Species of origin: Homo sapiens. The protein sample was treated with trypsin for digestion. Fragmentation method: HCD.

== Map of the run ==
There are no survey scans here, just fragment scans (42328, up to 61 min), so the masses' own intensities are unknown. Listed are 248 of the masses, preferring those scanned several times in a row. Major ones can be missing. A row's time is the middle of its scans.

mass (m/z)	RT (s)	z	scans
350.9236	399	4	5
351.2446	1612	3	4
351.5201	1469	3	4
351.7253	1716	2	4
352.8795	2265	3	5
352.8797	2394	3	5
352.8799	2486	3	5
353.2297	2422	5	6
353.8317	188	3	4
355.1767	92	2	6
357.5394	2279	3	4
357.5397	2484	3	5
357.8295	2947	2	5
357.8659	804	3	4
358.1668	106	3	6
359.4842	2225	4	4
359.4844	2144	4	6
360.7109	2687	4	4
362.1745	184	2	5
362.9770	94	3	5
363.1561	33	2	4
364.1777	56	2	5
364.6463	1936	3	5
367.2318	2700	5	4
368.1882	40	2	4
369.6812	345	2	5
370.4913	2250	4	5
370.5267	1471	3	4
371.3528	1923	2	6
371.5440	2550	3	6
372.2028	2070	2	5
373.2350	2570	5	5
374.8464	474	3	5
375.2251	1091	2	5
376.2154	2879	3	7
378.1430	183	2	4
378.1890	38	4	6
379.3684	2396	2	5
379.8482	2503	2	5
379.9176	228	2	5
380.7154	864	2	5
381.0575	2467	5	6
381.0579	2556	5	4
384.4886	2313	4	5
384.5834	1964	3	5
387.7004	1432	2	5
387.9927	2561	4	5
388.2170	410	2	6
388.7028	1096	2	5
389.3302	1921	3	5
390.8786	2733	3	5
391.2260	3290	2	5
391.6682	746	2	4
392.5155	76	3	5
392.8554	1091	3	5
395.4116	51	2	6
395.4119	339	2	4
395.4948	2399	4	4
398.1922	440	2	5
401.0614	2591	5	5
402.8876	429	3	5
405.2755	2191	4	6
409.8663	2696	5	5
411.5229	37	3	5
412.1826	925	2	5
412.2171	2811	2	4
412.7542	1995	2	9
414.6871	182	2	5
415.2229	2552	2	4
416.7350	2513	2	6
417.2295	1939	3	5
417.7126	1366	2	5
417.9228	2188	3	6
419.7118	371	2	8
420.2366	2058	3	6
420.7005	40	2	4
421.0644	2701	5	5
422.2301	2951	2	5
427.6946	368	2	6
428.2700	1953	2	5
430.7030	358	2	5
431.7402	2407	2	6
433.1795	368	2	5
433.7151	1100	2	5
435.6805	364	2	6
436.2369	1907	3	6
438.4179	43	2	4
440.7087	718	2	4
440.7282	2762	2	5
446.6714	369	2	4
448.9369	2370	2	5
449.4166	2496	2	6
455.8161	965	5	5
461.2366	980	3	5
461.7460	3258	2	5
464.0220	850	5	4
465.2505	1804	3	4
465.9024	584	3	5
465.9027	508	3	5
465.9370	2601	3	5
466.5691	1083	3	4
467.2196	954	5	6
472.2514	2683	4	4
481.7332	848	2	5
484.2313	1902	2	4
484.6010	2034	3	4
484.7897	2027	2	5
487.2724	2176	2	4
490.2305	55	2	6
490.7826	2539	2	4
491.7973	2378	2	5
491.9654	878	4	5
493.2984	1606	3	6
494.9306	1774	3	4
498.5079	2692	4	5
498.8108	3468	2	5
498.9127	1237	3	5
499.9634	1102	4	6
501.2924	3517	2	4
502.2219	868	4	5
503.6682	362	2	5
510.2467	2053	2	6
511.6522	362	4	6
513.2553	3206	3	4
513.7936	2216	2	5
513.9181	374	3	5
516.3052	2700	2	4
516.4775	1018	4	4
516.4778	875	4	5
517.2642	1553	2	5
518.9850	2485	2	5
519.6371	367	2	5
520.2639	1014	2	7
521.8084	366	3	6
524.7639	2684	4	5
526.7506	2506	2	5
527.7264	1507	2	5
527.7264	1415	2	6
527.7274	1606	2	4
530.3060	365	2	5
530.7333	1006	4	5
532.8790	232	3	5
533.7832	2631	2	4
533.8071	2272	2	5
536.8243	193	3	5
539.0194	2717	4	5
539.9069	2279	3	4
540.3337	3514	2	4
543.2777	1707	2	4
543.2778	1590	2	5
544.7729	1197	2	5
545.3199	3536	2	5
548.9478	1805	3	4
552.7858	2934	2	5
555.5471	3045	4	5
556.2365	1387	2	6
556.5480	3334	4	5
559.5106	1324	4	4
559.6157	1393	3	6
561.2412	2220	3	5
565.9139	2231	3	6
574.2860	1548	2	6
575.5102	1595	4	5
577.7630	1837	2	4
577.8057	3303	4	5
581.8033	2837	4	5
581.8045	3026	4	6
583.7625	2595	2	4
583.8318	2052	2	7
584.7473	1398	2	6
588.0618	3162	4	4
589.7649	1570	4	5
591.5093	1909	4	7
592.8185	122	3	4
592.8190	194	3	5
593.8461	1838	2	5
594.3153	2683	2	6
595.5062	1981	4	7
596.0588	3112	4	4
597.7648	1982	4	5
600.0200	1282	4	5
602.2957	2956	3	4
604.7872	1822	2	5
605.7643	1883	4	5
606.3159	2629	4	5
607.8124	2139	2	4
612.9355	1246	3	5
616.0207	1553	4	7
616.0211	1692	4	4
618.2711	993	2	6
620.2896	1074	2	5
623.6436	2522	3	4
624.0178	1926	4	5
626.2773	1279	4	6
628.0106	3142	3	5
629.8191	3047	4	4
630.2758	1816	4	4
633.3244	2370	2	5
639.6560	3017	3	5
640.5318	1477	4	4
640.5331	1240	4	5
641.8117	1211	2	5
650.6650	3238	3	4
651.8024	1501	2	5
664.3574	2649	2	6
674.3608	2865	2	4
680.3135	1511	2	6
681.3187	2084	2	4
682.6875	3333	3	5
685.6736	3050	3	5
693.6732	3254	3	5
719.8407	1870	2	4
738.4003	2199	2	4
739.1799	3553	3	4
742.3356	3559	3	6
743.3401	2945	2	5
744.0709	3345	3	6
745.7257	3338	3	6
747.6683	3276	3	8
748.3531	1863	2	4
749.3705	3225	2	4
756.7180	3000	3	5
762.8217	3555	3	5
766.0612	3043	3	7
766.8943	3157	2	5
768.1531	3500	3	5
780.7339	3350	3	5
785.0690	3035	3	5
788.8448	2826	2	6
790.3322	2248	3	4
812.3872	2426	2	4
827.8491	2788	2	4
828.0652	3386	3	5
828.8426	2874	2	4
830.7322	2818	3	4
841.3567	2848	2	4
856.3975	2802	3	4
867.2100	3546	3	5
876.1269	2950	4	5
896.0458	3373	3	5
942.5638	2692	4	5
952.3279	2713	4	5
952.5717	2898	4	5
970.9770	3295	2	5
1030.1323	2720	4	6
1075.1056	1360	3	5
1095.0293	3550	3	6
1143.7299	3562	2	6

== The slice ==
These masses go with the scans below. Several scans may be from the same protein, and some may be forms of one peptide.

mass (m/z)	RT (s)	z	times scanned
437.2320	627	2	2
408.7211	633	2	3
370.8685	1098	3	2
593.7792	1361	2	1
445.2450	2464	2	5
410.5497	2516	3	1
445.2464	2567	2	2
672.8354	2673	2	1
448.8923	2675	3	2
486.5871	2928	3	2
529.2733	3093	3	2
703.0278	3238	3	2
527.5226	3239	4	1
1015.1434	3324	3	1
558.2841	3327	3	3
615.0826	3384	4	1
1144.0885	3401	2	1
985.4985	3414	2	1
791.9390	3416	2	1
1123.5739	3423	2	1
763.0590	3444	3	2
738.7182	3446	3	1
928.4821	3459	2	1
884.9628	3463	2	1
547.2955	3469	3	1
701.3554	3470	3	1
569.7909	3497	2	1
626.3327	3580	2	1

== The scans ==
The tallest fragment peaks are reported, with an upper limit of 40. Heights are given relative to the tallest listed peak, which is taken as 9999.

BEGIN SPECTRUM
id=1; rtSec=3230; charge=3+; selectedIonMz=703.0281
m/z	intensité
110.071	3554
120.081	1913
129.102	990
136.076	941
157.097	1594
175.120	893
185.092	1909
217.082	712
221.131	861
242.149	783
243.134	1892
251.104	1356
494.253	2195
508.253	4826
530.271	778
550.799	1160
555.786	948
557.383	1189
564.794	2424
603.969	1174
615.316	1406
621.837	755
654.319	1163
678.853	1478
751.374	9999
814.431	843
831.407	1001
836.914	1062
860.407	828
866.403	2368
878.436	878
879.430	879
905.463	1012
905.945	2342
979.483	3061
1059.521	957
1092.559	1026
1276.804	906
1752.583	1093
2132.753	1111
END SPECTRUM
Ion assignments:
- 175.120: y1 +R
- 654.319: y6
- 751.374: y7 +P
- 866.403: y8 +D
- 979.483: y9 +L
- 1092.559: y10 +L
- 615.316: y11²⁺ +H
- 836.914: y15²⁺
- 905.463: y16²⁺ +H
- 603.969: y16³⁺
- 185.092: b2 +SP
- 878.436: b8
- 508.253: b9²⁺ +H
- 564.794: b10²⁺ +L
- 678.853: b12²⁺ +LD
- 555.786: b10-H2O²⁺
- 879.430: b16-NH3²⁺
- 157.097: a2
- 242.149: int(QL)
- 110.071: H immonium
- 120.081: F immonium
Plausible peptides:
1. SPIHSQLDHLLDPSSFTGR: 0.99

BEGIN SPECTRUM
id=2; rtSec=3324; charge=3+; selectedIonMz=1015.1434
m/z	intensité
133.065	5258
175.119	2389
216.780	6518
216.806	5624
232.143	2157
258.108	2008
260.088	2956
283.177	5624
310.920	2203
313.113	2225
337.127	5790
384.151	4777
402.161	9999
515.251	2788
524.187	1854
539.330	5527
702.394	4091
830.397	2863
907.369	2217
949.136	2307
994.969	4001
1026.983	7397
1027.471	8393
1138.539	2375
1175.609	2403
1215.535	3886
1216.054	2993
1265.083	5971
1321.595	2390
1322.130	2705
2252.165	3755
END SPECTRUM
Ion assignments:
- 175.119: y1 +R
- 232.143: y2 +G
- 539.330: y5 +PPL
- 702.394: y6 +Y
- 1138.539: y10
- 1026.983: y18²⁺
- 1215.535: y21²⁺ +DM(+31.99)V
- 1265.083: y22²⁺ +V
- 1321.595: y23²⁺ +I
- 260.088: b3 +SGD
- 402.161: b5 +AA
- 515.251: b6 +I
- 313.113: b4-H2O
- 384.151: b5-H2O
- 258.108: int(DAA)
- 283.177: int(PGK)
Plausible peptides:
1. SGDAAIVDM(+31.99)VPGKPM(+15.99)C(+57.02)VESFSDYPPLGR: 0.25
2. SGDAAIVDM(+31.99)VP(+15.99)GKPMC(+57.02)VESFSDYPPLGR: 0.10
The fragments leave the site open.

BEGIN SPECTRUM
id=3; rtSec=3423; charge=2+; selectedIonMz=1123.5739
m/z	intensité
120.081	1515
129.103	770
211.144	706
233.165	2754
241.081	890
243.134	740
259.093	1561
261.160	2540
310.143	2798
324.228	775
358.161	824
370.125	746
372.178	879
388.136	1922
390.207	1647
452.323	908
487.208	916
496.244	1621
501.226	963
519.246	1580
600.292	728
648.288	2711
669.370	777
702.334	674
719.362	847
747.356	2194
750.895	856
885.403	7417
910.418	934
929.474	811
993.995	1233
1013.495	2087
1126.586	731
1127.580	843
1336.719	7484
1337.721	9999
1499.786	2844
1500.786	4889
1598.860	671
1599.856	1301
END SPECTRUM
Ion assignments:
- 310.143: y2 +M(+31.99)K
- 496.244: y4 +SV
- 885.403: y7 +PYE
- 1013.495: y8 +K
- 1126.586: y9 +L
- 1336.719: y11 +PL
- 1499.786: y12 +Y
- 1598.860: y13 +V
- 261.160: b2 +FL
- 390.207: b3 +E
- 519.246: b4 +E
- 648.288: b5 +E
- 747.356: b6 +V
- 910.418: b7 +Y
- 129.103: y1-H2O
- 233.165: a2
- 719.362: a6
- 211.144: int(PL)
- 241.081: int(EE-H2O)
- 243.134: int(LE)
- 259.093: int(EE)
- 324.228: int(PLL)
- 358.161: int(EEV)
- 370.125: int(EEE-H2O)
- 372.178: int(LEE)
- 388.136: int(EEE)
- 452.323: int(PLLK)
- 120.081: F immonium
- 1127.580: y9+i
- 1337.721: y11+i
- 1500.786: y12+i
Plausible peptides:
1. FLEEEVYPLLKPYESVM(+31.99)K: 0.90

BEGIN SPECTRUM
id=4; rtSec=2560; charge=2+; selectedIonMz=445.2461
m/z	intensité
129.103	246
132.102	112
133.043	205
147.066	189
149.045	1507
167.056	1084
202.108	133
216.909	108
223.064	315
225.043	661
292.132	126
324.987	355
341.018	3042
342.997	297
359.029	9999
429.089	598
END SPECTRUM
Ion assignments:
- 132.102: y1 +L
- 292.132: y2 +C(+57.02)
- 129.103: a1
- 133.043: C(cam) immonium
Plausible peptides:
1. (+57.02)-VKAELC(+57.02)L: 0.20
2. VK(+57.02)AELC(+57.02)L: 0.05
The fragments leave the site open.

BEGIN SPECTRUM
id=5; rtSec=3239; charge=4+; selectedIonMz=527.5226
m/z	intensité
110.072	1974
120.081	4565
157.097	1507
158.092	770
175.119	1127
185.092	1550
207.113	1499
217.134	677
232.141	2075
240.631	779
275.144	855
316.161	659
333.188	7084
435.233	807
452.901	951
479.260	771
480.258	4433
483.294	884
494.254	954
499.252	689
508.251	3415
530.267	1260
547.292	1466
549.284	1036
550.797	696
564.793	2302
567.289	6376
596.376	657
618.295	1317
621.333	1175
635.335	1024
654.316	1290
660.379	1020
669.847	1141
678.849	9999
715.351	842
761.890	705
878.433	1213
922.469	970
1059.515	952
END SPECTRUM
Same neutral mass as scan 1, at another charge and at about the same time. Recurring here: scan 1's b2, b8, b9²⁺, b10²⁺, b12²⁺, y1 and y6.
Ion assignments:
- 175.119: y1 +R
- 232.141: y2 +G
- 333.188: y3 +T
- 480.258: y4 +F
- 240.631: y4²⁺
- 567.289: y5 +S
- 654.316: y6 +S
- 185.092: b2 +SP
- 435.233: b4 +IH
- 878.433: b8
- 508.251: b9²⁺ +H
- 564.793: b10²⁺ +L
- 621.333: b11²⁺ +L
- 678.849: b12²⁺ +D
- 452.901: b12³⁺
- 158.092: y1-NH3
- 316.161: y3-NH3
- 275.144: y5-H2O²⁺
- 669.847: b12-H2O²⁺
- 761.890: b14-H2O²⁺
- 157.097: a2
- 479.260: int(LDHL)
- 110.072: H immonium
- 120.081: F immonium
Plausible peptides:
1. SPIHSQLDHLLDPSSFTGR: 0.99

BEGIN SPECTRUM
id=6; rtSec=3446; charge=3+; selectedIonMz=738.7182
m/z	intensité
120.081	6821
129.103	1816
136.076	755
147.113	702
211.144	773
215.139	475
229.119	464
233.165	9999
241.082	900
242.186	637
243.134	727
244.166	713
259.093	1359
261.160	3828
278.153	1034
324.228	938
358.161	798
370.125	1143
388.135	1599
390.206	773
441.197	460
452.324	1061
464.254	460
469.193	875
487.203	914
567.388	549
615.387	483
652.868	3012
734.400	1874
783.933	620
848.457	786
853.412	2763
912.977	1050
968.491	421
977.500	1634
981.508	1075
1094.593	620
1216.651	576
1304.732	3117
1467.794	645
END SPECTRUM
Against scan 3, the neutral mass is about 32.00 Da lighter. Recurring here: that scan's b2 and b3. Shifted by that mass: scan 3's y4 to 464.254, y7 to 853.412, y8 to 981.508, y9 to 1094.593, y11 to 1304.732.
Ion assignments:
- 147.113: y1 +K
- 278.153: y2 +M
- 464.254: y4 +SV
- 853.412: y7 +PYE
- 981.508: y8 +K
- 1094.593: y9 +L
- 1304.732: y11 +PL
- 652.868: y11²⁺
- 1467.794: y12 +Y
- 734.400: y12²⁺
- 783.933: y13²⁺ +V
- 848.457: y14²⁺ +E
- 912.977: y15²⁺ +E
- 977.500: y16²⁺ +E
- 261.160: b2 +FL
- 390.206: b3 +E
- 129.103: y1-H2O
- 968.491: y16-H2O²⁺
- 233.165: a2
- 211.144: int(PL)
- 215.139: int(LE-CO)
- 229.119: int(EV)
- 241.082: int(EE-H2O)
- 242.186: int(LK)
- 243.134: int(LE)
- 259.093: int(EE)
- 324.228: int(PLL)
- 358.161: int(EEV)
- 370.125: int(EEE-H2O)
- 388.135: int(EEE)
- 452.324: int(PLLK)
- 487.203: int(EEEV)
- 120.081: F immonium
- 136.076: Y immonium
Plausible peptides:
1. FLEEEVYPLLKPYESVMK: 0.99

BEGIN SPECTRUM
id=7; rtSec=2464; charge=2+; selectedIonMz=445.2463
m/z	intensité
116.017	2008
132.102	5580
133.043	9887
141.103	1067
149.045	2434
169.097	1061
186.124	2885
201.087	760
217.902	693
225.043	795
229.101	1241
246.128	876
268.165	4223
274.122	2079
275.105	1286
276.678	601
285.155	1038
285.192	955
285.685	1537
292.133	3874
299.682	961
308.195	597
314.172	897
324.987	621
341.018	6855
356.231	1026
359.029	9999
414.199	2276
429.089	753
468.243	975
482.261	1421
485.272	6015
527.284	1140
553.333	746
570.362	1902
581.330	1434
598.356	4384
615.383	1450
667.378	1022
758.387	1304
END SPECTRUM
Ion assignments:
- 132.102: y1 +L
- 292.133: y2 +C(+57.02)
- 285.192: b2 +(+57.02)-VK
- 356.231: b3 +A
- 485.272: b4 +E
- 598.356: b5 +L
- 299.682: b5²⁺
- 758.387: b6 +C(+57.02)
- 274.122: y2-H2O
- 268.165: b2-NH3
- 468.243: b4-NH3
- 581.330: b5-NH3
- 570.362: a5
- 314.172: int(AEL)
- 133.043: C(cam) immonium
Plausible peptides:
1. (+57.02)-VKAELC(+57.02)L: 0.55
2. VK(+57.02)AELC(+57.02)L: 0.20
The fragments leave the site open.

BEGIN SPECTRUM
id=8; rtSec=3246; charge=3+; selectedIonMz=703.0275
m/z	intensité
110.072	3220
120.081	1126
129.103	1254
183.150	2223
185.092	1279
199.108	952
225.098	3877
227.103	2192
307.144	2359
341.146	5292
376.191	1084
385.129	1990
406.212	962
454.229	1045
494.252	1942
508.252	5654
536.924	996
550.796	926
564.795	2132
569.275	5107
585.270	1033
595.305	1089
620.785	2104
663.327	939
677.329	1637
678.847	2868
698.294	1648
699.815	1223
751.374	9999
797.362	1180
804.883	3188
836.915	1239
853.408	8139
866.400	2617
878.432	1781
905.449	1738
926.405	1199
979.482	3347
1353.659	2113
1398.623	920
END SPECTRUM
Same neutral mass as scan 5, in a different charge state and at about the same time. The peaks in common include scan 5's b2, b8, b9²⁺, b10²⁺ and b12²⁺.
Ion assignments:
- 751.374: y7
- 376.191: y7²⁺
- 866.400: y8 +D
- 979.482: y9 +L
- 836.915: y15²⁺
- 905.449: y16²⁺ +H
- 185.092: b2 +SP
- 878.432: b8
- 508.252: b9²⁺ +H
- 564.795: b10²⁺ +L
- 678.847: b12²⁺ +LD
- 110.072: H immonium
- 120.081: F immonium
Plausible peptides:
1. SPIHSQLDHLLDPSSFTGR: 0.90

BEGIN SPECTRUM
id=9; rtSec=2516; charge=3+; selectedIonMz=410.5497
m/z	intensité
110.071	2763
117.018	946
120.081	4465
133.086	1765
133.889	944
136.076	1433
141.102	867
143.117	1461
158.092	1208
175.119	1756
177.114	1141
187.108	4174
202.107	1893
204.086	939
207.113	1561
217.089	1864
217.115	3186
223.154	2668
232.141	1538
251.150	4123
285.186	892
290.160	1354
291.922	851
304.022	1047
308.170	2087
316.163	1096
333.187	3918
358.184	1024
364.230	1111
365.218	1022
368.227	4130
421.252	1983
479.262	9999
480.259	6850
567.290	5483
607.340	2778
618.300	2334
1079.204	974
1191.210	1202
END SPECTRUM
Relative to scan 5, the neutral mass is about 877.43 Da lighter. The peaks in common include that scan's y1, y2, y3, y4 and y5.
Ion assignments:
- 175.119: y1 +R
- 232.141: y2 +G
- 333.187: y3 +T
- 480.259: y4 +F
- 567.290: y5 +S
- 251.150: b2 +HL
- 364.230: b3 +L
- 479.262: b4 +D
- 158.092: y1-NH3
- 316.163: y3-NH3
- 223.154: a2
- 110.071: H immonium
- 120.081: F immonium
Plausible peptides:
1. HLLDPSSFTGR: 0.99

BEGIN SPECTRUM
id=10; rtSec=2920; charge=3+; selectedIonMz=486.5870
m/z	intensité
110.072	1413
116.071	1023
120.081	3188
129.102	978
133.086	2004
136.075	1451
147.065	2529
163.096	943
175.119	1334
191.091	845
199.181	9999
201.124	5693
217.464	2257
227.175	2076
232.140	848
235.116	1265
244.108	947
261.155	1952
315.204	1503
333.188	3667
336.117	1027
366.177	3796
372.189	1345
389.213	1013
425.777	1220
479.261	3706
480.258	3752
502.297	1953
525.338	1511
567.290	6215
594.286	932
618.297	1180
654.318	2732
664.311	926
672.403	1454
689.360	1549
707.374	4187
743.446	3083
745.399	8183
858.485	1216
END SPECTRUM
Compared with scan 9, this peptide measures about 228.11 Da heavier. Recurring here: that scan's y1, y2, y3, y4 and y5. Moved by the same mass: that scan's b2 to 479.261 (b4 here), b4 to 707.374 (b6 here).
Ion assignments:
- 175.119: y1 +R
- 232.140: y2 +G
- 333.188: y3 +T
- 480.258: y4 +F
- 567.290: y5 +S
- 654.318: y6 +S
- 366.177: b3 +LDH
- 479.261: b4 +L
- 707.374: b6 +LD
- 689.360: b6-H2O
- 201.124: a2
- 199.181: int(LL-CO)
- 227.175: int(LL)
- 110.072: H immonium
- 120.081: F immonium
Plausible peptides:
1. LDHLLDPSSFTGR: 0.99

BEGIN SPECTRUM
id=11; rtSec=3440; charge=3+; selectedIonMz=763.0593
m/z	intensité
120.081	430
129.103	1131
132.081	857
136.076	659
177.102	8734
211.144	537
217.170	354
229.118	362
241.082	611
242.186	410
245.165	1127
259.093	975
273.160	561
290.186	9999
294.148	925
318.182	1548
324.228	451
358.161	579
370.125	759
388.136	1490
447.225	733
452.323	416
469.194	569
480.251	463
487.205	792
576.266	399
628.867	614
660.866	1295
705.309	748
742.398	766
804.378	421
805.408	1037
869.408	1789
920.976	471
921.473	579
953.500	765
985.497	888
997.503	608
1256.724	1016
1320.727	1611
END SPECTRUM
Ion assignments:
- 294.148: y2 +M(+15.99)K
- 480.251: y4 +SV
- 869.408: y7 +PYE
- 997.503: y8 +K
- 1320.727: y11 +PLL
- 660.866: y11²⁺
- 742.398: y12²⁺ +Y
- 920.976: y15²⁺ +EEV
- 985.497: y16²⁺ +E
- 318.182: b2 +(+57.02)-FL
- 447.225: b3 +E
- 576.266: b4 +E
- 705.309: b5 +E
- 804.378: b6 +V
- 129.103: y1-H2O
- 805.408: y7-CH4SO
- 1256.724: y11-CH4SO
- 628.867: y11-CH4SO²⁺
- 953.500: y16-CH4SO²⁺
- 177.102: a1
- 290.186: a2
- 211.144: int(PL)
- 229.118: int(EV)
- 241.082: int(EE-H2O)
- 242.186: int(LK)
- 259.093: int(EE)
- 324.228: int(PLL)
- 358.161: int(EEV)
- 370.125: int(EEE-H2O)
- 388.136: int(EEE)
- 452.323: int(PLLK)
- 487.205: int(EEEV)
- 120.081: F immonium
- 136.076: Y immonium
- 921.473: y15²⁺+i
Plausible peptides:
1. (+57.02)-FLEEEVYPLLKPYESVM(+15.99)K: 0.70

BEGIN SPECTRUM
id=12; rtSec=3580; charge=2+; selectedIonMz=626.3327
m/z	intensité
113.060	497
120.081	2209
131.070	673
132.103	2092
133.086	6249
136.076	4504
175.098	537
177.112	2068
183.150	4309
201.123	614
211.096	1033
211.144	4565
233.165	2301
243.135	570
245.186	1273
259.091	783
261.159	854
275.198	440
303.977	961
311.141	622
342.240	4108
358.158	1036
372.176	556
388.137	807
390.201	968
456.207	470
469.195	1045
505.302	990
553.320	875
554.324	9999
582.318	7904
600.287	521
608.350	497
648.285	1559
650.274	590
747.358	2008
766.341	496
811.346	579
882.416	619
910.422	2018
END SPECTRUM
Against scan 6, this peptide measures about 962.48 Da lighter. Shared peaks include scan 6's b2 and b3. Shifted by that mass: that scan's y12 to 505.302 (y4 here).
Ion assignments:
- 132.103: y1 +L
- 245.186: y2 +L
- 342.240: y3 +P
- 505.302: y4 +Y
- 261.159: b2 +FL
- 390.201: b3 +E
- 648.285: b5 +EE
- 747.358: b6 +V
- 910.422: b7 +Y
- 233.165: a2
- 358.158: int(EEV)
- 372.176: int(LEE)
- 388.137: int(EEE)
- 120.081: F immonium
- 136.076: Y immonium
Plausible peptides:
1. FLEEEVYPLL: 0.99

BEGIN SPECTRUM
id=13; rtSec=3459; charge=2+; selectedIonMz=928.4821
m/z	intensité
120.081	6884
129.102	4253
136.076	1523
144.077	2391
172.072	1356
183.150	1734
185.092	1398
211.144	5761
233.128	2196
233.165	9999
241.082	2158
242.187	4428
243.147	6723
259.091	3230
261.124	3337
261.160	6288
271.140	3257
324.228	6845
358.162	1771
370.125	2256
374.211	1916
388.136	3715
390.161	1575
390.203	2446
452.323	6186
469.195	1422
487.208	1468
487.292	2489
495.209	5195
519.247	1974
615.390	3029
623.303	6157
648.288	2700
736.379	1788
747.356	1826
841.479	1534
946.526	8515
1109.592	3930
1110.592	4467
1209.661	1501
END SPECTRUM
Relative to scan 6, this peptide measures about 358.18 Da lighter. Recurring here: scan 6's b2 and b3. Moved by the same mass: that scan's y12 to 1109.592 (y9 here).
Ion assignments:
- 495.209: y4
- 623.303: y5 +K
- 946.526: y8 +PLL
- 1109.592: y9 +Y
- 261.160: b2 +FL
- 390.203: b3 +E
- 519.247: b4 +E
- 648.288: b5 +E
- 747.356: b6 +V
- 243.147: b2-H2O
- 233.165: a2
- 183.150: int(PL-CO)
- 211.144: int(PL)
- 233.128: int(YP-CO)
- 241.082: int(EE-H2O)
- 242.187: int(LK)
- 259.091: int(EE)
- 261.124: int(YP)
- 324.228: int(PLL)
- 358.162: int(EEV)
- 370.125: int(EEE-H2O)
- 374.211: int(YPL)
- 388.136: int(EEE)
- 452.323: int(PLLK)
- 487.208: int(EEEV)
- 487.292: int(YPLL)
- 120.081: F immonium
- 136.076: Y immonium
- 1110.592: y9+i
Plausible peptides:
1. FLEEEVYPLLKPYES: 0.90

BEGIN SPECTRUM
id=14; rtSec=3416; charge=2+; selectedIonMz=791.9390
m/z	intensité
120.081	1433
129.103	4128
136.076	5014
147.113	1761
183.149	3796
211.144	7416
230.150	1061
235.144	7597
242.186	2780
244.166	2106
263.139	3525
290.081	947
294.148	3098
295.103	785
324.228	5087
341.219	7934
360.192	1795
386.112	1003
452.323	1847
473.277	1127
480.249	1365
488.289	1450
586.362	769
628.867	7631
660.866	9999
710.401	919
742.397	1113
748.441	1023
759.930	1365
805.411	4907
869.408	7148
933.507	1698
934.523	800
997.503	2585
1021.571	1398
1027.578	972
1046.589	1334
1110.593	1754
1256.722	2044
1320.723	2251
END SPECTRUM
Ion assignments:
- 147.113: y1 +K
- 294.148: y2 +M(+15.99)
- 480.249: y4 +SV
- 869.408: y7 +PYE
- 997.503: y8 +K
- 1110.593: y9 +L
- 1320.723: y11 +PL
- 660.866: y11²⁺
- 742.397: y12²⁺ +Y
- 263.139: b2 +VY
- 360.192: b3 +P
- 473.277: b4 +L
- 586.362: b5 +L
- 129.103: y1-H2O
- 230.150: y2-CH4SO
- 805.411: y7-CH4SO
- 933.507: y8-CH4SO
- 1046.589: y9-CH4SO
- 1256.722: y11-CH4SO
- 628.867: y11-CH4SO²⁺
- 710.401: y12-CH4SO²⁺
- 235.144: a2
- 759.930: p-CH4SO²⁺
- 183.149: int(PL-CO)
- 211.144: int(PL)
- 242.186: int(LK)
- 324.228: int(PLL)
- 452.323: int(PLLK)
- 136.076: Y immonium
Plausible peptides:
1. VYPLLKPYESVM(+15.99)K: 0.99

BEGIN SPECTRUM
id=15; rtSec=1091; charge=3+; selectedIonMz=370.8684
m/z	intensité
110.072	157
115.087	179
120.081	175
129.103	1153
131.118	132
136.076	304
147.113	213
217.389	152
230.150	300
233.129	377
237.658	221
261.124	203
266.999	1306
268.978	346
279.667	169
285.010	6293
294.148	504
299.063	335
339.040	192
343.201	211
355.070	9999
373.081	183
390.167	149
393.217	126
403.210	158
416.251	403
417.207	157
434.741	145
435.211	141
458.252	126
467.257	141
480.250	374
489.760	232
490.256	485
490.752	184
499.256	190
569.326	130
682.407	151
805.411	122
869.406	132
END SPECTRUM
Against scan 14, the neutral mass is about 472.28 Da lighter. Recurring here: that scan's y1, y2, y4 and y7.
Ion assignments:
- 147.113: y1 +K
- 294.148: y2 +M(+15.99)
- 393.217: y3 +V
- 480.250: y4 +S
- 869.406: y7 +PYE
- 435.211: y7²⁺
- 499.256: y8²⁺ +K
- 129.103: y1-H2O
- 230.150: y2-CH4SO
- 416.251: y4-CH4SO
- 805.411: y7-CH4SO
- 403.210: y7-CH4SO²⁺
- 467.257: y8-CH4SO²⁺
- 136.076: Y immonium
Plausible peptides:
1. LKPYESVM(+15.99)K: 0.90

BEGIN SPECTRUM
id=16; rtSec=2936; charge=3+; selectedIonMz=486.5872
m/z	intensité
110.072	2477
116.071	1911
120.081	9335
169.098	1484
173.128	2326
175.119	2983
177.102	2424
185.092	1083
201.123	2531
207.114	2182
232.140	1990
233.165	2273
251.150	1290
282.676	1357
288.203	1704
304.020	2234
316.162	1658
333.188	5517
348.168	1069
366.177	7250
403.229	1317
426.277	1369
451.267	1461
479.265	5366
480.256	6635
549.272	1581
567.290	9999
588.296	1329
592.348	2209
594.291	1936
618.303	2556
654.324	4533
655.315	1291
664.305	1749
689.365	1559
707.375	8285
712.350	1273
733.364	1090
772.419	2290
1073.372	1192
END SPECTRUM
Same precursor as scan 10 and at about the same time. The peaks in common include scan 10's b4, b6, y1, y2, y3, y4, y5 and y6.
Ion assignments:
- 175.119: y1 +R
- 232.140: y2 +G
- 333.188: y3 +T
- 480.256: y4 +F
- 567.290: y5 +S
- 654.324: y6 +S
- 366.177: b3 +LDH
- 479.265: b4 +L
- 592.348: b5 +L
- 707.375: b6 +D
- 316.162: y3-NH3
- 549.272: y5-H2O
- 733.364: y7-H2O
- 348.168: b3-H2O
- 689.365: b6-H2O
- 201.123: a2
- 451.267: a4
- 185.092: int(PS)
- 251.150: int(HL)
- 110.072: H immonium
- 120.081: F immonium
Plausible peptides:
1. LDHLLDPSSFTGR: 0.99

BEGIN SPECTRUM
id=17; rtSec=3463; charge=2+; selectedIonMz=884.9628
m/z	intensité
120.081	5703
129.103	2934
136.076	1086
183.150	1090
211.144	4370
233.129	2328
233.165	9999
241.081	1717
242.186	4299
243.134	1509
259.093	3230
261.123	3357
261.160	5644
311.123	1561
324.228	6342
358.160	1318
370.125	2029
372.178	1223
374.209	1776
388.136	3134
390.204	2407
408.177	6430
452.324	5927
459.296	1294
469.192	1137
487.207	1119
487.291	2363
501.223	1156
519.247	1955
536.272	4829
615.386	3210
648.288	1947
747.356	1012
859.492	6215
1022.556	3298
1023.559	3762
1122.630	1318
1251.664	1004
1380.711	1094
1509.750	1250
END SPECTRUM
Against scan 13, this peptide measures about 87.04 Da lighter. Recurring here: scan 13's b2, b3, b4, b5 and b6. Shifted by that mass: scan 13's y4 to 408.177 (y3 here), y5 to 536.272 (y4 here), y8 to 859.492 (y7 here), y9 to 1022.556 (y8 here).
Ion assignments:
- 311.123: y2 +YE
- 408.177: y3 +P
- 536.272: y4 +K
- 859.492: y7 +PLL
- 1022.556: y8 +Y
- 261.160: b2 +FL
- 390.204: b3 +E
- 519.247: b4 +E
- 648.288: b5 +E
- 747.356: b6 +V
- 233.165: a2
- 183.150: int(PL-CO)
- 211.144: int(PL)
- 233.129: int(YP-CO)
- 241.081: int(EE-H2O)
- 242.186: int(LK)
- 243.134: int(LE)
- 259.093: int(EE)
- 261.123: int(YP)
- 324.228: int(PLL)
- 358.160: int(EEV)
- 370.125: int(EEE-H2O)
- 372.178: int(LEE)
- 374.209: int(YPL)
- 388.136: int(EEE)
- 452.324: int(PLLK)
- 487.207: int(EEEV)
- 487.291: int(YPLL)
- 501.223: int(LEEE)
- 120.081: F immonium
- 136.076: Y immonium
- 1023.559: y8+i
Plausible peptides:
1. FLEEEVYPLLKPYE: 0.99

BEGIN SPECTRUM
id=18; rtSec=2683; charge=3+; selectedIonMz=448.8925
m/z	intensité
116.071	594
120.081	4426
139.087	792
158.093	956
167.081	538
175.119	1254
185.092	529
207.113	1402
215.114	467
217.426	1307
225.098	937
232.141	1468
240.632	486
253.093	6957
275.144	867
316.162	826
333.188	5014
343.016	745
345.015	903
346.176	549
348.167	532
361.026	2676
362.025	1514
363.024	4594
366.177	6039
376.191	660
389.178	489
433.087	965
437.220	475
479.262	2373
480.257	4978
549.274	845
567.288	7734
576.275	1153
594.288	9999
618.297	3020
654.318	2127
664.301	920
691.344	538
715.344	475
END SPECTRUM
Against scan 10, the neutral mass is about 113.08 Da lighter. Recurring here: scan 10's y1, y2, y3, y4, y5 and y6. Moved by the same mass: scan 10's b3 to 253.093 (b2 here), b4 to 366.177 (b3 here), b6 to 594.288 (b5 here).
Ion assignments:
- 175.119: y1 +R
- 232.141: y2 +G
- 333.188: y3 +T
- 480.257: y4 +F
- 240.632: y4²⁺
- 567.288: y5 +S
- 654.318: y6 +S
- 376.191: y7²⁺ +P
- 253.093: b2 +DH
- 366.177: b3 +L
- 479.262: b4 +L
- 594.288: b5 +D
- 691.344: b6 +P
- 346.176: b6²⁺
- 158.093: y1-NH3
- 215.114: y2-NH3
- 316.162: y3-NH3
- 549.274: y5-H2O
- 275.144: y5-H2O²⁺
- 348.167: b3-H2O
- 576.275: b5-H2O
- 225.098: a2
- 167.081: int(PS-H2O)
- 185.092: int(PS)
- 120.081: F immonium
Plausible peptides:
1. DHLLDPSSFTGR: 0.99

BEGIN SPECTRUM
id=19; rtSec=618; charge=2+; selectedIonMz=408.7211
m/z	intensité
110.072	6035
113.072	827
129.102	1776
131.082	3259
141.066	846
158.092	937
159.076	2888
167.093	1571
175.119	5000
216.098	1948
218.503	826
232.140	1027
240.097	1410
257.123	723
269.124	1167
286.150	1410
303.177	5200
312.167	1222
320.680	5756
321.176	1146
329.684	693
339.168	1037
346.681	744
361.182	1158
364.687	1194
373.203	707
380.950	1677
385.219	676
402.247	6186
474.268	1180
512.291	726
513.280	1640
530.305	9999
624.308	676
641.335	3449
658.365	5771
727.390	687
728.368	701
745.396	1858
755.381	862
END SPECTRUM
Ion assignments:
- 175.119: y1 +R
- 303.177: y2 +Q
- 402.247: y3 +V
- 530.305: y4 +Q
- 658.365: y5 +Q
- 329.684: y5²⁺
- 745.396: y6 +S
- 373.203: y6²⁺
- 159.076: b2 +AS
- 158.092: y1-NH3
- 286.150: y2-NH3
- 385.219: y3-NH3
- 512.291: y4-H2O
- 513.280: y4-NH3
- 641.335: y5-NH3
- 321.176: y5-NH3²⁺
- 727.390: y6-H2O
- 728.368: y6-NH3
- 364.687: y6-NH3²⁺
- 141.066: b2-H2O
- 269.124: b3-H2O
- 624.308: b6-H2O
- 131.082: a2
- 216.098: int(SQ)
- 257.123: int(QQ)
Plausible peptides:
1. ASQQVQR: 0.99

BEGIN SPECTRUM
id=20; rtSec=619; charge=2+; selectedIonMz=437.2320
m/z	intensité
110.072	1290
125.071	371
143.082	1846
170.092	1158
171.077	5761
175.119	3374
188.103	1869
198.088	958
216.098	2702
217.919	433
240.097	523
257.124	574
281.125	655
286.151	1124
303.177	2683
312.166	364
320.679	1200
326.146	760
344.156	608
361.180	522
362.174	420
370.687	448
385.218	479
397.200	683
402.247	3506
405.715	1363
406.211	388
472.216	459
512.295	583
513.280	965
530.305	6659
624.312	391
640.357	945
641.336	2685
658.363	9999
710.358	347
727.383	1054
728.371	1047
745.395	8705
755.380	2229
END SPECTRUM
Relative to scan 19, the neutral mass is about 57.02 Da heavier. Shared peaks include that scan's y1, y2, y3, y4, y5 and y6. Moved by the same mass: that scan's b2 to 216.098.
Ion assignments:
- 175.119: y1 +R
- 303.177: y2 +Q
- 402.247: y3 +V
- 530.305: y4 +Q
- 658.363: y5 +Q
- 745.395: y6 +S
- 216.098: b2 +(+57.02)-AS
- 344.156: b3 +Q
- 472.216: b4 +Q
- 286.151: y2-NH3
- 385.218: y3-NH3
- 512.295: y4-H2O
- 513.280: y4-NH3
- 641.336: y5-NH3
- 727.383: y6-H2O
- 728.371: y6-NH3
- 198.088: b2-H2O
- 326.146: b3-H2O
- 188.103: a2
- 257.124: int(QQ)
Plausible peptides:
1. (+57.02)-ASQQVQR: 0.90

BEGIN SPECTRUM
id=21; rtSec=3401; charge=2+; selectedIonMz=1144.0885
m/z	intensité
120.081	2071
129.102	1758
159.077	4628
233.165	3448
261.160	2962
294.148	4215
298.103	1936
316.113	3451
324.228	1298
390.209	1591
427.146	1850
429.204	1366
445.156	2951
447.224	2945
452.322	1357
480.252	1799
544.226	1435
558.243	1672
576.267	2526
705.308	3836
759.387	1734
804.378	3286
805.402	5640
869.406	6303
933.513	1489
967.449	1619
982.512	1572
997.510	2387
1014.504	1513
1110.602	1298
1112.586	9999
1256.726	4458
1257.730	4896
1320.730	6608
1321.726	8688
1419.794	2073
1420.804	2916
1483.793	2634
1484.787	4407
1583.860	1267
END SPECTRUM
Against scan 14, this peptide measures about 704.30 Da heavier. Shared peaks include scan 14's y2, y4, y7, y8, y9 and y11. Moved by the same mass: that scan's b2 to 967.449 (b7 here).
Ion assignments:
- 294.148: y2 +M(+15.99)K
- 480.252: y4 +SV
- 869.406: y7 +PYE
- 997.510: y8 +K
- 1110.602: y9 +L
- 1320.730: y11 +PL
- 1483.793: y12 +Y
- 261.160: b2 +FL
- 447.224: b3 +E(+57.02)
- 576.267: b4 +E
- 705.308: b5 +E
- 804.378: b6 +V
- 967.449: b7 +Y
- 129.102: y1-H2O
- 1256.726: y11-CH4SO
- 1419.794: y12-CH4SO
- 233.165: a2
- 324.228: int(PLL)
- 427.146: int(E(+57.02)EE-H2O)
- 445.156: int(E(+57.02)EE)
- 452.322: int(PLLK)
- 544.226: int(E(+57.02)EEV)
- 558.243: int(LE(+57.02)EE)
- 120.081: F immonium
- 1257.730: y11-CH4SO+i
- 1321.726: y11+i
- 1420.804: y12-CH4SO+i
- 1484.787: y12+i
Plausible peptides:
1. FLE(+57.02)EEVYPLLKPYESVM(+15.99)K: 0.55
2. FLEE(+57.02)EVYPLLKPYESVM(+15.99)K: 0.15
The fragments leave the site open.

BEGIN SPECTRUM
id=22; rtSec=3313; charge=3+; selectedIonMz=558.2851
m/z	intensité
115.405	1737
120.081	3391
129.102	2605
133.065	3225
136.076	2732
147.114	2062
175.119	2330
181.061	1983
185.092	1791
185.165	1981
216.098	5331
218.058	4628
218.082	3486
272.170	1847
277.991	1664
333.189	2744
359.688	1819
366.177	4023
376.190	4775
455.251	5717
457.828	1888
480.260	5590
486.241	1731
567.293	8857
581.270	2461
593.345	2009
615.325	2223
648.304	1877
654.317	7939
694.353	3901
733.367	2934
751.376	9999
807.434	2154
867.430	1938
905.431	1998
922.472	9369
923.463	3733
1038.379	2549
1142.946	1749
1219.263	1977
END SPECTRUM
Compared with scan 16, the neutral mass is about 215.09 Da heavier. Recurring here: that scan's y1, y3, y4, y5 and y6. Shifted by that mass: scan 16's b3 to 581.270 (b5 here), b4 to 694.353 (b6 here), b5 to 807.434 (b7 here), b6 to 922.472 (b8 here).
Ion assignments:
- 175.119: y1 +R
- 333.189: y3 +TG
- 480.260: y4 +F
- 567.293: y5 +S
- 654.317: y6 +S
- 751.376: y7 +P
- 376.190: y7²⁺
- 615.325: y11²⁺
- 216.098: b2 +SQ
- 581.270: b5 +LDH
- 694.353: b6 +L
- 807.434: b7 +L
- 922.472: b8 +D
- 733.367: y7-H2O
- 905.431: b8-NH3
- 185.092: int(PS)
- 366.177: int(LDH)
- 120.081: F immonium
Plausible peptides:
1. SQLDHLLDPSSFTGR: 0.99

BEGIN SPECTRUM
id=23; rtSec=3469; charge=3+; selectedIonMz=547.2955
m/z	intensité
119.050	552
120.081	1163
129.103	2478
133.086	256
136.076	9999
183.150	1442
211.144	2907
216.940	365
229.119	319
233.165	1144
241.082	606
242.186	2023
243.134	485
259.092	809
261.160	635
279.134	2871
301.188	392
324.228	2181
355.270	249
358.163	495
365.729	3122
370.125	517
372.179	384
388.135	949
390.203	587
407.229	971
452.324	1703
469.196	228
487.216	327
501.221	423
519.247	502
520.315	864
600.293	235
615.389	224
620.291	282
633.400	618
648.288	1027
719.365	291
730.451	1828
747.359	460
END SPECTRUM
Compared with scan 17, the neutral mass is about 129.05 Da lighter. The peaks in common include that scan's b2, b3, b4, b5 and b6. Moved by the same mass: scan 17's y3 to 279.134 (y2 here), y4 to 407.229 (y3 here), y7 to 730.451 (y6 here).
Ion assignments:
- 279.134: y2 +PY
- 407.229: y3 +K
- 520.315: y4 +L
- 633.400: y5 +L
- 730.451: y6 +P
- 365.729: y6²⁺
- 261.160: b2 +FL
- 390.203: b3 +E
- 519.247: b4 +E
- 648.288: b5 +E
- 747.359: b6 +V
- 233.165: a2
- 620.291: a5
- 719.365: a6
- 183.150: int(PL-CO)
- 211.144: int(PL)
- 229.119: int(EV)
- 241.082: int(EE-H2O)
- 242.186: int(LK)
- 243.134: int(LE)
- 259.092: int(EE)
- 324.228: int(PLL)
- 355.270: int(LLK)
- 358.163: int(EEV)
- 370.125: int(EEE-H2O)
- 372.179: int(LEE)
- 388.135: int(EEE)
- 452.324: int(PLLK)
- 501.221: int(LEEE)
- 120.081: F immonium
- 136.076: Y immonium
Plausible peptides:
1. FLEEEVYPLLKPY: 0.99

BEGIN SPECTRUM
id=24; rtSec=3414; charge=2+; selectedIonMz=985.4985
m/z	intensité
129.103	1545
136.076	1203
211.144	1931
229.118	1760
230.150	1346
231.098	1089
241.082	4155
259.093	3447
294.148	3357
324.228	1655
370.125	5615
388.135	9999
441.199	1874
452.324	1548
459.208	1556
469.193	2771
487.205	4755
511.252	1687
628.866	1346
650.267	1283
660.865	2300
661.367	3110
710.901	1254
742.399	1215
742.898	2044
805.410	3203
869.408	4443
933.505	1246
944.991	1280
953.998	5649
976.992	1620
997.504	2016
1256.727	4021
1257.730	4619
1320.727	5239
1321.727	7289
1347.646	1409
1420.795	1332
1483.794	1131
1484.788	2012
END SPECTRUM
Compared with scan 14, the neutral mass is about 387.12 Da heavier. Recurring here: scan 14's y2, y7, y8, y11, y11²⁺ and y12²⁺. Shifted by that mass: that scan's b2 to 650.267 (b5 here).
Ion assignments:
- 294.148: y2 +M(+15.99)K
- 869.408: y7
- 997.504: y8 +K
- 1320.727: y11 +PLL
- 660.865: y11²⁺
- 1483.794: y12 +Y
- 742.399: y12²⁺
- 259.093: b2 +EE
- 388.135: b3 +E
- 487.205: b4 +V
- 650.267: b5 +Y
- 129.103: y1-H2O
- 230.150: y2-CH4SO
- 805.410: y7-CH4SO
- 933.505: y8-CH4SO
- 1256.727: y11-CH4SO
- 628.866: y11-CH4SO²⁺
- 241.082: b2-H2O
- 370.125: b3-H2O
- 469.193: b4-H2O
- 231.098: a2
- 459.208: a4
- 976.992: p-NH3²⁺
- 211.144: int(PL)
- 229.118: int(EV)
- 324.228: int(PLL)
- 452.324: int(PLLK)
- 136.076: Y immonium
- 661.367: y11²⁺+i
- 742.898: y12²⁺+i
- 1257.730: y11-CH4SO+i
- 1321.727: y11+i
- 1484.788: y12+i
Plausible peptides:
1. EEEVYPLLKPYESVM(+15.99)K: 0.90

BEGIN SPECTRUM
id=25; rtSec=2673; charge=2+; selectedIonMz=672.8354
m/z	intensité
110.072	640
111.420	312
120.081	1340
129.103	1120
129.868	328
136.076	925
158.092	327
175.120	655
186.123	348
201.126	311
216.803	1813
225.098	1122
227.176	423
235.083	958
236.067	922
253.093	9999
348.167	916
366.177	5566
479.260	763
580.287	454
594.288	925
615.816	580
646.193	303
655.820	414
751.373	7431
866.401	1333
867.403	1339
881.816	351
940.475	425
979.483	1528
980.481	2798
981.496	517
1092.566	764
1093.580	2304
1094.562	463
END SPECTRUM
The same neutral mass as scan 18, at another charge and at about the same time. The peaks in common include scan 18's b2, b3, b4, b5 and y1.
Ion assignments:
- 175.120: y1 +R
- 751.373: y7
- 866.401: y8 +D
- 979.483: y9 +L
- 1092.566: y10 +L
- 253.093: b2 +DH
- 366.177: b3 +L
- 479.260: b4 +L
- 594.288: b5 +D
- 158.092: y1-NH3
- 235.083: b2-H2O
- 348.167: b3-H2O
- 225.098: a2
- 227.176: int(LL)
- 110.072: H immonium
- 120.081: F immonium
- 867.403: y8+i
Plausible peptides:
1. DHLLDPSSFTGR: 0.90

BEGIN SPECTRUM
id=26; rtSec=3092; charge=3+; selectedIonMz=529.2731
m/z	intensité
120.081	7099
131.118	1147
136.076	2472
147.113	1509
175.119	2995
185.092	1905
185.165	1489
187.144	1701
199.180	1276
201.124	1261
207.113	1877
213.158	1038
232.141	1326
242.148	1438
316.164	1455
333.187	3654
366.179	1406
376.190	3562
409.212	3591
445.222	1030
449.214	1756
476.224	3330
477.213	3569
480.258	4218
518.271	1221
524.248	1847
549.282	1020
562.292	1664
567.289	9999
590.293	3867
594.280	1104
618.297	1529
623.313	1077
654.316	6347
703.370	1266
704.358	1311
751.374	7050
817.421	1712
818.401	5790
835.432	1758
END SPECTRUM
Against scan 22, the neutral mass is about 87.04 Da lighter. Recurring here: that scan's y1, y3, y4, y5, y6, y7 and y7²⁺. Moved by the same mass: that scan's b8 to 835.432 (b7 here).
Ion assignments:
- 175.119: y1 +R
- 232.141: y2 +G
- 333.187: y3 +T
- 480.258: y4 +F
- 567.289: y5 +S
- 654.316: y6 +S
- 751.374: y7 +P
- 376.190: y7²⁺
- 242.148: b2 +QL
- 835.432: b7
- 316.164: y3-NH3
- 549.282: y5-H2O
- 476.224: b4-H2O
- 477.213: b4-NH3
- 590.293: b5-NH3
- 703.370: b6-NH3
- 817.421: b7-H2O
- 818.401: b7-NH3
- 409.212: b7-H2O²⁺
- 185.092: int(PS)
- 366.179: int(LDH)
- 120.081: F immonium
Plausible peptides:
1. QLDHLLDPSSFTGR: 0.99

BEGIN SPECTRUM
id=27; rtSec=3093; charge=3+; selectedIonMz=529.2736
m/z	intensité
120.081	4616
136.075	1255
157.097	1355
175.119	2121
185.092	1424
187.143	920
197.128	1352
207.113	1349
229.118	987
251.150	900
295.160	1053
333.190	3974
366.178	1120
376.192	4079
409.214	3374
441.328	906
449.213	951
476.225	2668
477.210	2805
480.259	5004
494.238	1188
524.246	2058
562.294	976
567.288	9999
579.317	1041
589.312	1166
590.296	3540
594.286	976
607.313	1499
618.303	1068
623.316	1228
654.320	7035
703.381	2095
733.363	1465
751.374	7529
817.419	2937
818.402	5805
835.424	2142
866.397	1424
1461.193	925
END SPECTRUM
Same precursor as scan 26 and at about the same time. Recurring here: that scan's b7, y1, y3, y4, y5, y6, y7 and y7²⁺.
Ion assignments:
- 175.119: y1 +R
- 333.190: y3 +TG
- 480.259: y4 +F
- 567.288: y5 +S
- 654.320: y6 +S
- 751.374: y7 +P
- 376.192: y7²⁺
- 866.397: y8 +D
- 494.238: b4
- 607.313: b5 +L
- 835.424: b7 +LD
- 733.363: y7-H2O
- 476.225: b4-H2O
- 477.210: b4-NH3
- 589.312: b5-H2O
- 590.296: b5-NH3
- 295.160: b5-H2O²⁺
- 703.381: b6-NH3
- 817.419: b7-H2O
- 818.402: b7-NH3
- 409.214: b7-H2O²⁺
- 618.303: b11-H2O²⁺
- 157.097: int(PS-CO)
- 185.092: int(PS)
- 229.118: int(LD)
- 251.150: int(HL)
- 366.178: int(LDH)
- 120.081: F immonium
Plausible peptides:
1. QLDHLLDPSSFTGR: 0.99

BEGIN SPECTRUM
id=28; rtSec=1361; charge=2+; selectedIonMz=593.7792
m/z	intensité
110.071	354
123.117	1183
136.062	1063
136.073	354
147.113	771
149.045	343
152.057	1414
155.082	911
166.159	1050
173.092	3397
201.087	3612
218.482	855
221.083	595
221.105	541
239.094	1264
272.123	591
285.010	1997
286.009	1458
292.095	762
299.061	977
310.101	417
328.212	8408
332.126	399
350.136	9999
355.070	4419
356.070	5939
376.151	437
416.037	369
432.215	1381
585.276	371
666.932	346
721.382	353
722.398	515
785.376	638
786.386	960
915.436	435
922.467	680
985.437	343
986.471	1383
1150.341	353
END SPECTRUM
Ion assignments:
- 147.113: y1 +K
- 786.386: y7
- 915.436: y8 +E
- 986.471: y9 +A
- 201.087: b2 +EA
- 272.123: b3 +A
- 173.092: a2
Plausible peptides:
1. EAAEM(+31.99)GKGSFK: 0.30

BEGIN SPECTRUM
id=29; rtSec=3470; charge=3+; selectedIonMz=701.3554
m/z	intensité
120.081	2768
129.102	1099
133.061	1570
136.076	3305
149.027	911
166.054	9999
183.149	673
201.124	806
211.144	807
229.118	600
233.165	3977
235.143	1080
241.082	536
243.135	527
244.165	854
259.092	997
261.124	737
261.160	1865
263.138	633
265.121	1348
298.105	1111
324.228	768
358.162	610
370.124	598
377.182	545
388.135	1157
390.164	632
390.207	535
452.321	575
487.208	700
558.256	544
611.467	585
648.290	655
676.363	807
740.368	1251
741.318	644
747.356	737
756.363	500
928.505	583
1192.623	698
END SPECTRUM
Compared with scan 6, this peptide measures about 112.09 Da lighter. Shared peaks include scan 6's b2 and b3. Shifted by that mass: that scan's y7 to 741.318 (y6 here), y11 to 1192.623 (y10 here).
Ion assignments:
- 166.054: y1 +M(+15.99)
- 265.121: y2 +V
- 741.318: y6
- 1192.623: y10
- 261.160: b2 +FL
- 390.207: b3 +E
- 648.290: b5 +EE
- 747.356: b6 +V
- 201.124: y2-CH4SO
- 233.165: a2
- 183.149: int(PL-CO)
- 211.144: int(PL)
- 229.118: int(EV)
- 235.143: int(VY-CO)
- 241.082: int(EE-H2O)
- 243.135: int(LE)
- 259.092: int(EE)
- 261.124: int(YP)
- 263.138: int(VY)
- 324.228: int(PLL)
- 358.162: int(EEV)
- 370.124: int(EEE-H2O)
- 388.135: int(EEE)
- 390.164: int(PYE)
- 452.321: int(PLLK)
- 487.208: int(EEEV)
- 120.081: F immonium
- 136.076: Y immonium
Plausible peptides:
1. FLEEEVYPLLKPYESVM(+15.99): 0.99

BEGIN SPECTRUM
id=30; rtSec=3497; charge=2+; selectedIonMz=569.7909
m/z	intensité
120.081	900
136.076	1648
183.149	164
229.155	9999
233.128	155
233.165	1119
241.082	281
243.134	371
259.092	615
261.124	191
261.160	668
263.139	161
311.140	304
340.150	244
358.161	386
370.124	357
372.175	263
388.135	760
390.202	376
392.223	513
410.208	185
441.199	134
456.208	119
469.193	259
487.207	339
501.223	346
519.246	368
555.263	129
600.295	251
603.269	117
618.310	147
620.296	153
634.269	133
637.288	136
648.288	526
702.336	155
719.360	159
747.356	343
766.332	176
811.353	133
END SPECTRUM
Against scan 12, the neutral mass is about 113.08 Da lighter. The peaks in common include that scan's b2, b3, b5 and b6. Moved by the same mass: scan 12's y3 to 229.155 (y2 here).
Ion assignments:
- 229.155: y2 +PL
- 261.160: b2 +FL
- 390.202: b3 +E
- 519.246: b4 +E
- 648.288: b5 +E
- 747.356: b6 +V
- 233.165: a2
- 620.296: a5
- 719.360: a6
- 233.128: int(YP-CO)
- 241.082: int(EE-H2O)
- 243.134: int(LE)
- 259.092: int(EE)
- 261.124: int(YP)
- 263.139: int(VY)
- 340.150: int(EEV-H2O)
- 358.161: int(EEV)
- 370.124: int(EEE-H2O)
- 372.175: int(LEE)
- 388.135: int(EEE)
- 487.207: int(EEEV)
- 501.223: int(LEEE)
- 120.081: F immonium
- 136.076: Y immonium
Plausible peptides:
1. FLEEEVYPL: 0.99

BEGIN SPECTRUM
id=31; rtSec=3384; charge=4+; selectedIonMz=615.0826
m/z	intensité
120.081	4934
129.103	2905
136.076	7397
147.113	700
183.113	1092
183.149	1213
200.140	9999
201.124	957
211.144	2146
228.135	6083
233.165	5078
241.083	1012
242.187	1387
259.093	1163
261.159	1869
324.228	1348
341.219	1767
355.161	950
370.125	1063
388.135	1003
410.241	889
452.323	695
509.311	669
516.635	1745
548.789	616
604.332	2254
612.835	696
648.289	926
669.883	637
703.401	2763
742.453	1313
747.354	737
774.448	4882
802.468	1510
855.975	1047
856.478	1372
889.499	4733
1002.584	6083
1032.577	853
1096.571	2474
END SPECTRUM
Against scan 29, the neutral mass is about 355.26 Da heavier. Recurring here: that scan's b2, b5 and b6. Shifted by that mass: scan 29's y6 to 1096.571 (y9 here).
Ion assignments:
- 147.113: y1 +K
- 1096.571: y9
- 548.789: y9²⁺
- 612.835: y10²⁺ +K
- 774.448: y13²⁺ +PLL
- 516.635: y13³⁺
- 855.975: y14²⁺ +Y
- 261.159: b2 +FL
- 648.289: b5 +EEE
- 747.354: b6 +V
- 129.103: y1-H2O
- 1032.577: y9-CH4SO
- 233.165: a2
- 324.228: int(PLL)
- 370.125: int(EEE-H2O)
- 388.135: int(EEE)
- 452.323: int(PLLK)
- 120.081: F immonium
- 136.076: Y immonium
- 856.478: y14²⁺+i
Plausible peptides:
1. FLEEEVYPLLKPYESVM(+15.99)KVK: 0.90

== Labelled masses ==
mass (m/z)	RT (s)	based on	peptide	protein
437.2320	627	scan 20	(+57.02)-ASQQVQR	ADSL
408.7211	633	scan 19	ASQQVQR	ADSL
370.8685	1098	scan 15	LKPYESVM(+15.99)K	ADSL
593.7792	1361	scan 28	EAAEM(+31.99)GKGSFK (only a guess)	EEF1A1 (or a close relative), if the peptide is right
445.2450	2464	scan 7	(+57.02)-VKAELC(+57.02)L (uncertain)	ADSL, if the peptide is right
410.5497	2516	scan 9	HLLDPSSFTGR	ADSL
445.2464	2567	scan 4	(+57.02)-VKAELC(+57.02)L (only a guess)	ADSL, if the peptide is right
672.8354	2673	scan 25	DHLLDPSSFTGR	ADSL
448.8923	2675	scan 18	DHLLDPSSFTGR	ADSL
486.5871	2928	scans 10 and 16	LDHLLDPSSFTGR	ADSL
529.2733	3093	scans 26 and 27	QLDHLLDPSSFTGR	ADSL
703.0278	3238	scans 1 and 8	SPIHSQLDHLLDPSSFTGR	ADSL
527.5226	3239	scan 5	SPIHSQLDHLLDPSSFTGR	ADSL
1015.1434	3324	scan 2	SGDAAIVDM(+31.99)VPGKPM(+15.99)C(+57.02)VESFSDYPPLGR (only a guess)	EEF1A1 (or a close relative), if the peptide is right
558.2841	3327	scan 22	SQLDHLLDPSSFTGR	ADSL
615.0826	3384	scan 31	FLEEEVYPLLKPYESVM(+15.99)KVK	ADSL
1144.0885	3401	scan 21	FLE(+57.02)EEVYPLLKPYESVM(+15.99)K (uncertain)	ADSL, if the peptide is right
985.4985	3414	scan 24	EEEVYPLLKPYESVM(+15.99)K	ADSL
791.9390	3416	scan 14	VYPLLKPYESVM(+15.99)K	ADSL
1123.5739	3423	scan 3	FLEEEVYPLLKPYESVM(+31.99)K	ADSL
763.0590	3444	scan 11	(+57.02)-FLEEEVYPLLKPYESVM(+15.99)K (uncertain)	ADSL, if the peptide is right
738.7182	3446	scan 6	FLEEEVYPLLKPYESVMK	ADSL
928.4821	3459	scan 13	FLEEEVYPLLKPYES	ADSL
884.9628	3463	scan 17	FLEEEVYPLLKPYE	ADSL
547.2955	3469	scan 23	FLEEEVYPLLKPY	ADSL
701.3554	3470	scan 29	FLEEEVYPLLKPYESVM(+15.99)	ADSL
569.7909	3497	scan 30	FLEEEVYPL	ADSL
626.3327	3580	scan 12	FLEEEVYPLL	ADSL

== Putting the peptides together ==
- Scans 1, 3, 5, 6, 8, 9, 10, 12, 13, 14, 15, 16, 17, 18, 19, 20, 22, 23, 24, 25, 26, 27, 29, 30 and 31: 18 peptides of Adenylosuccinate lyase (ADSL, P30566). These scans cover residues 434-479 of its 484 residues. Scans 4, 7, 11 and 21 may belong here too.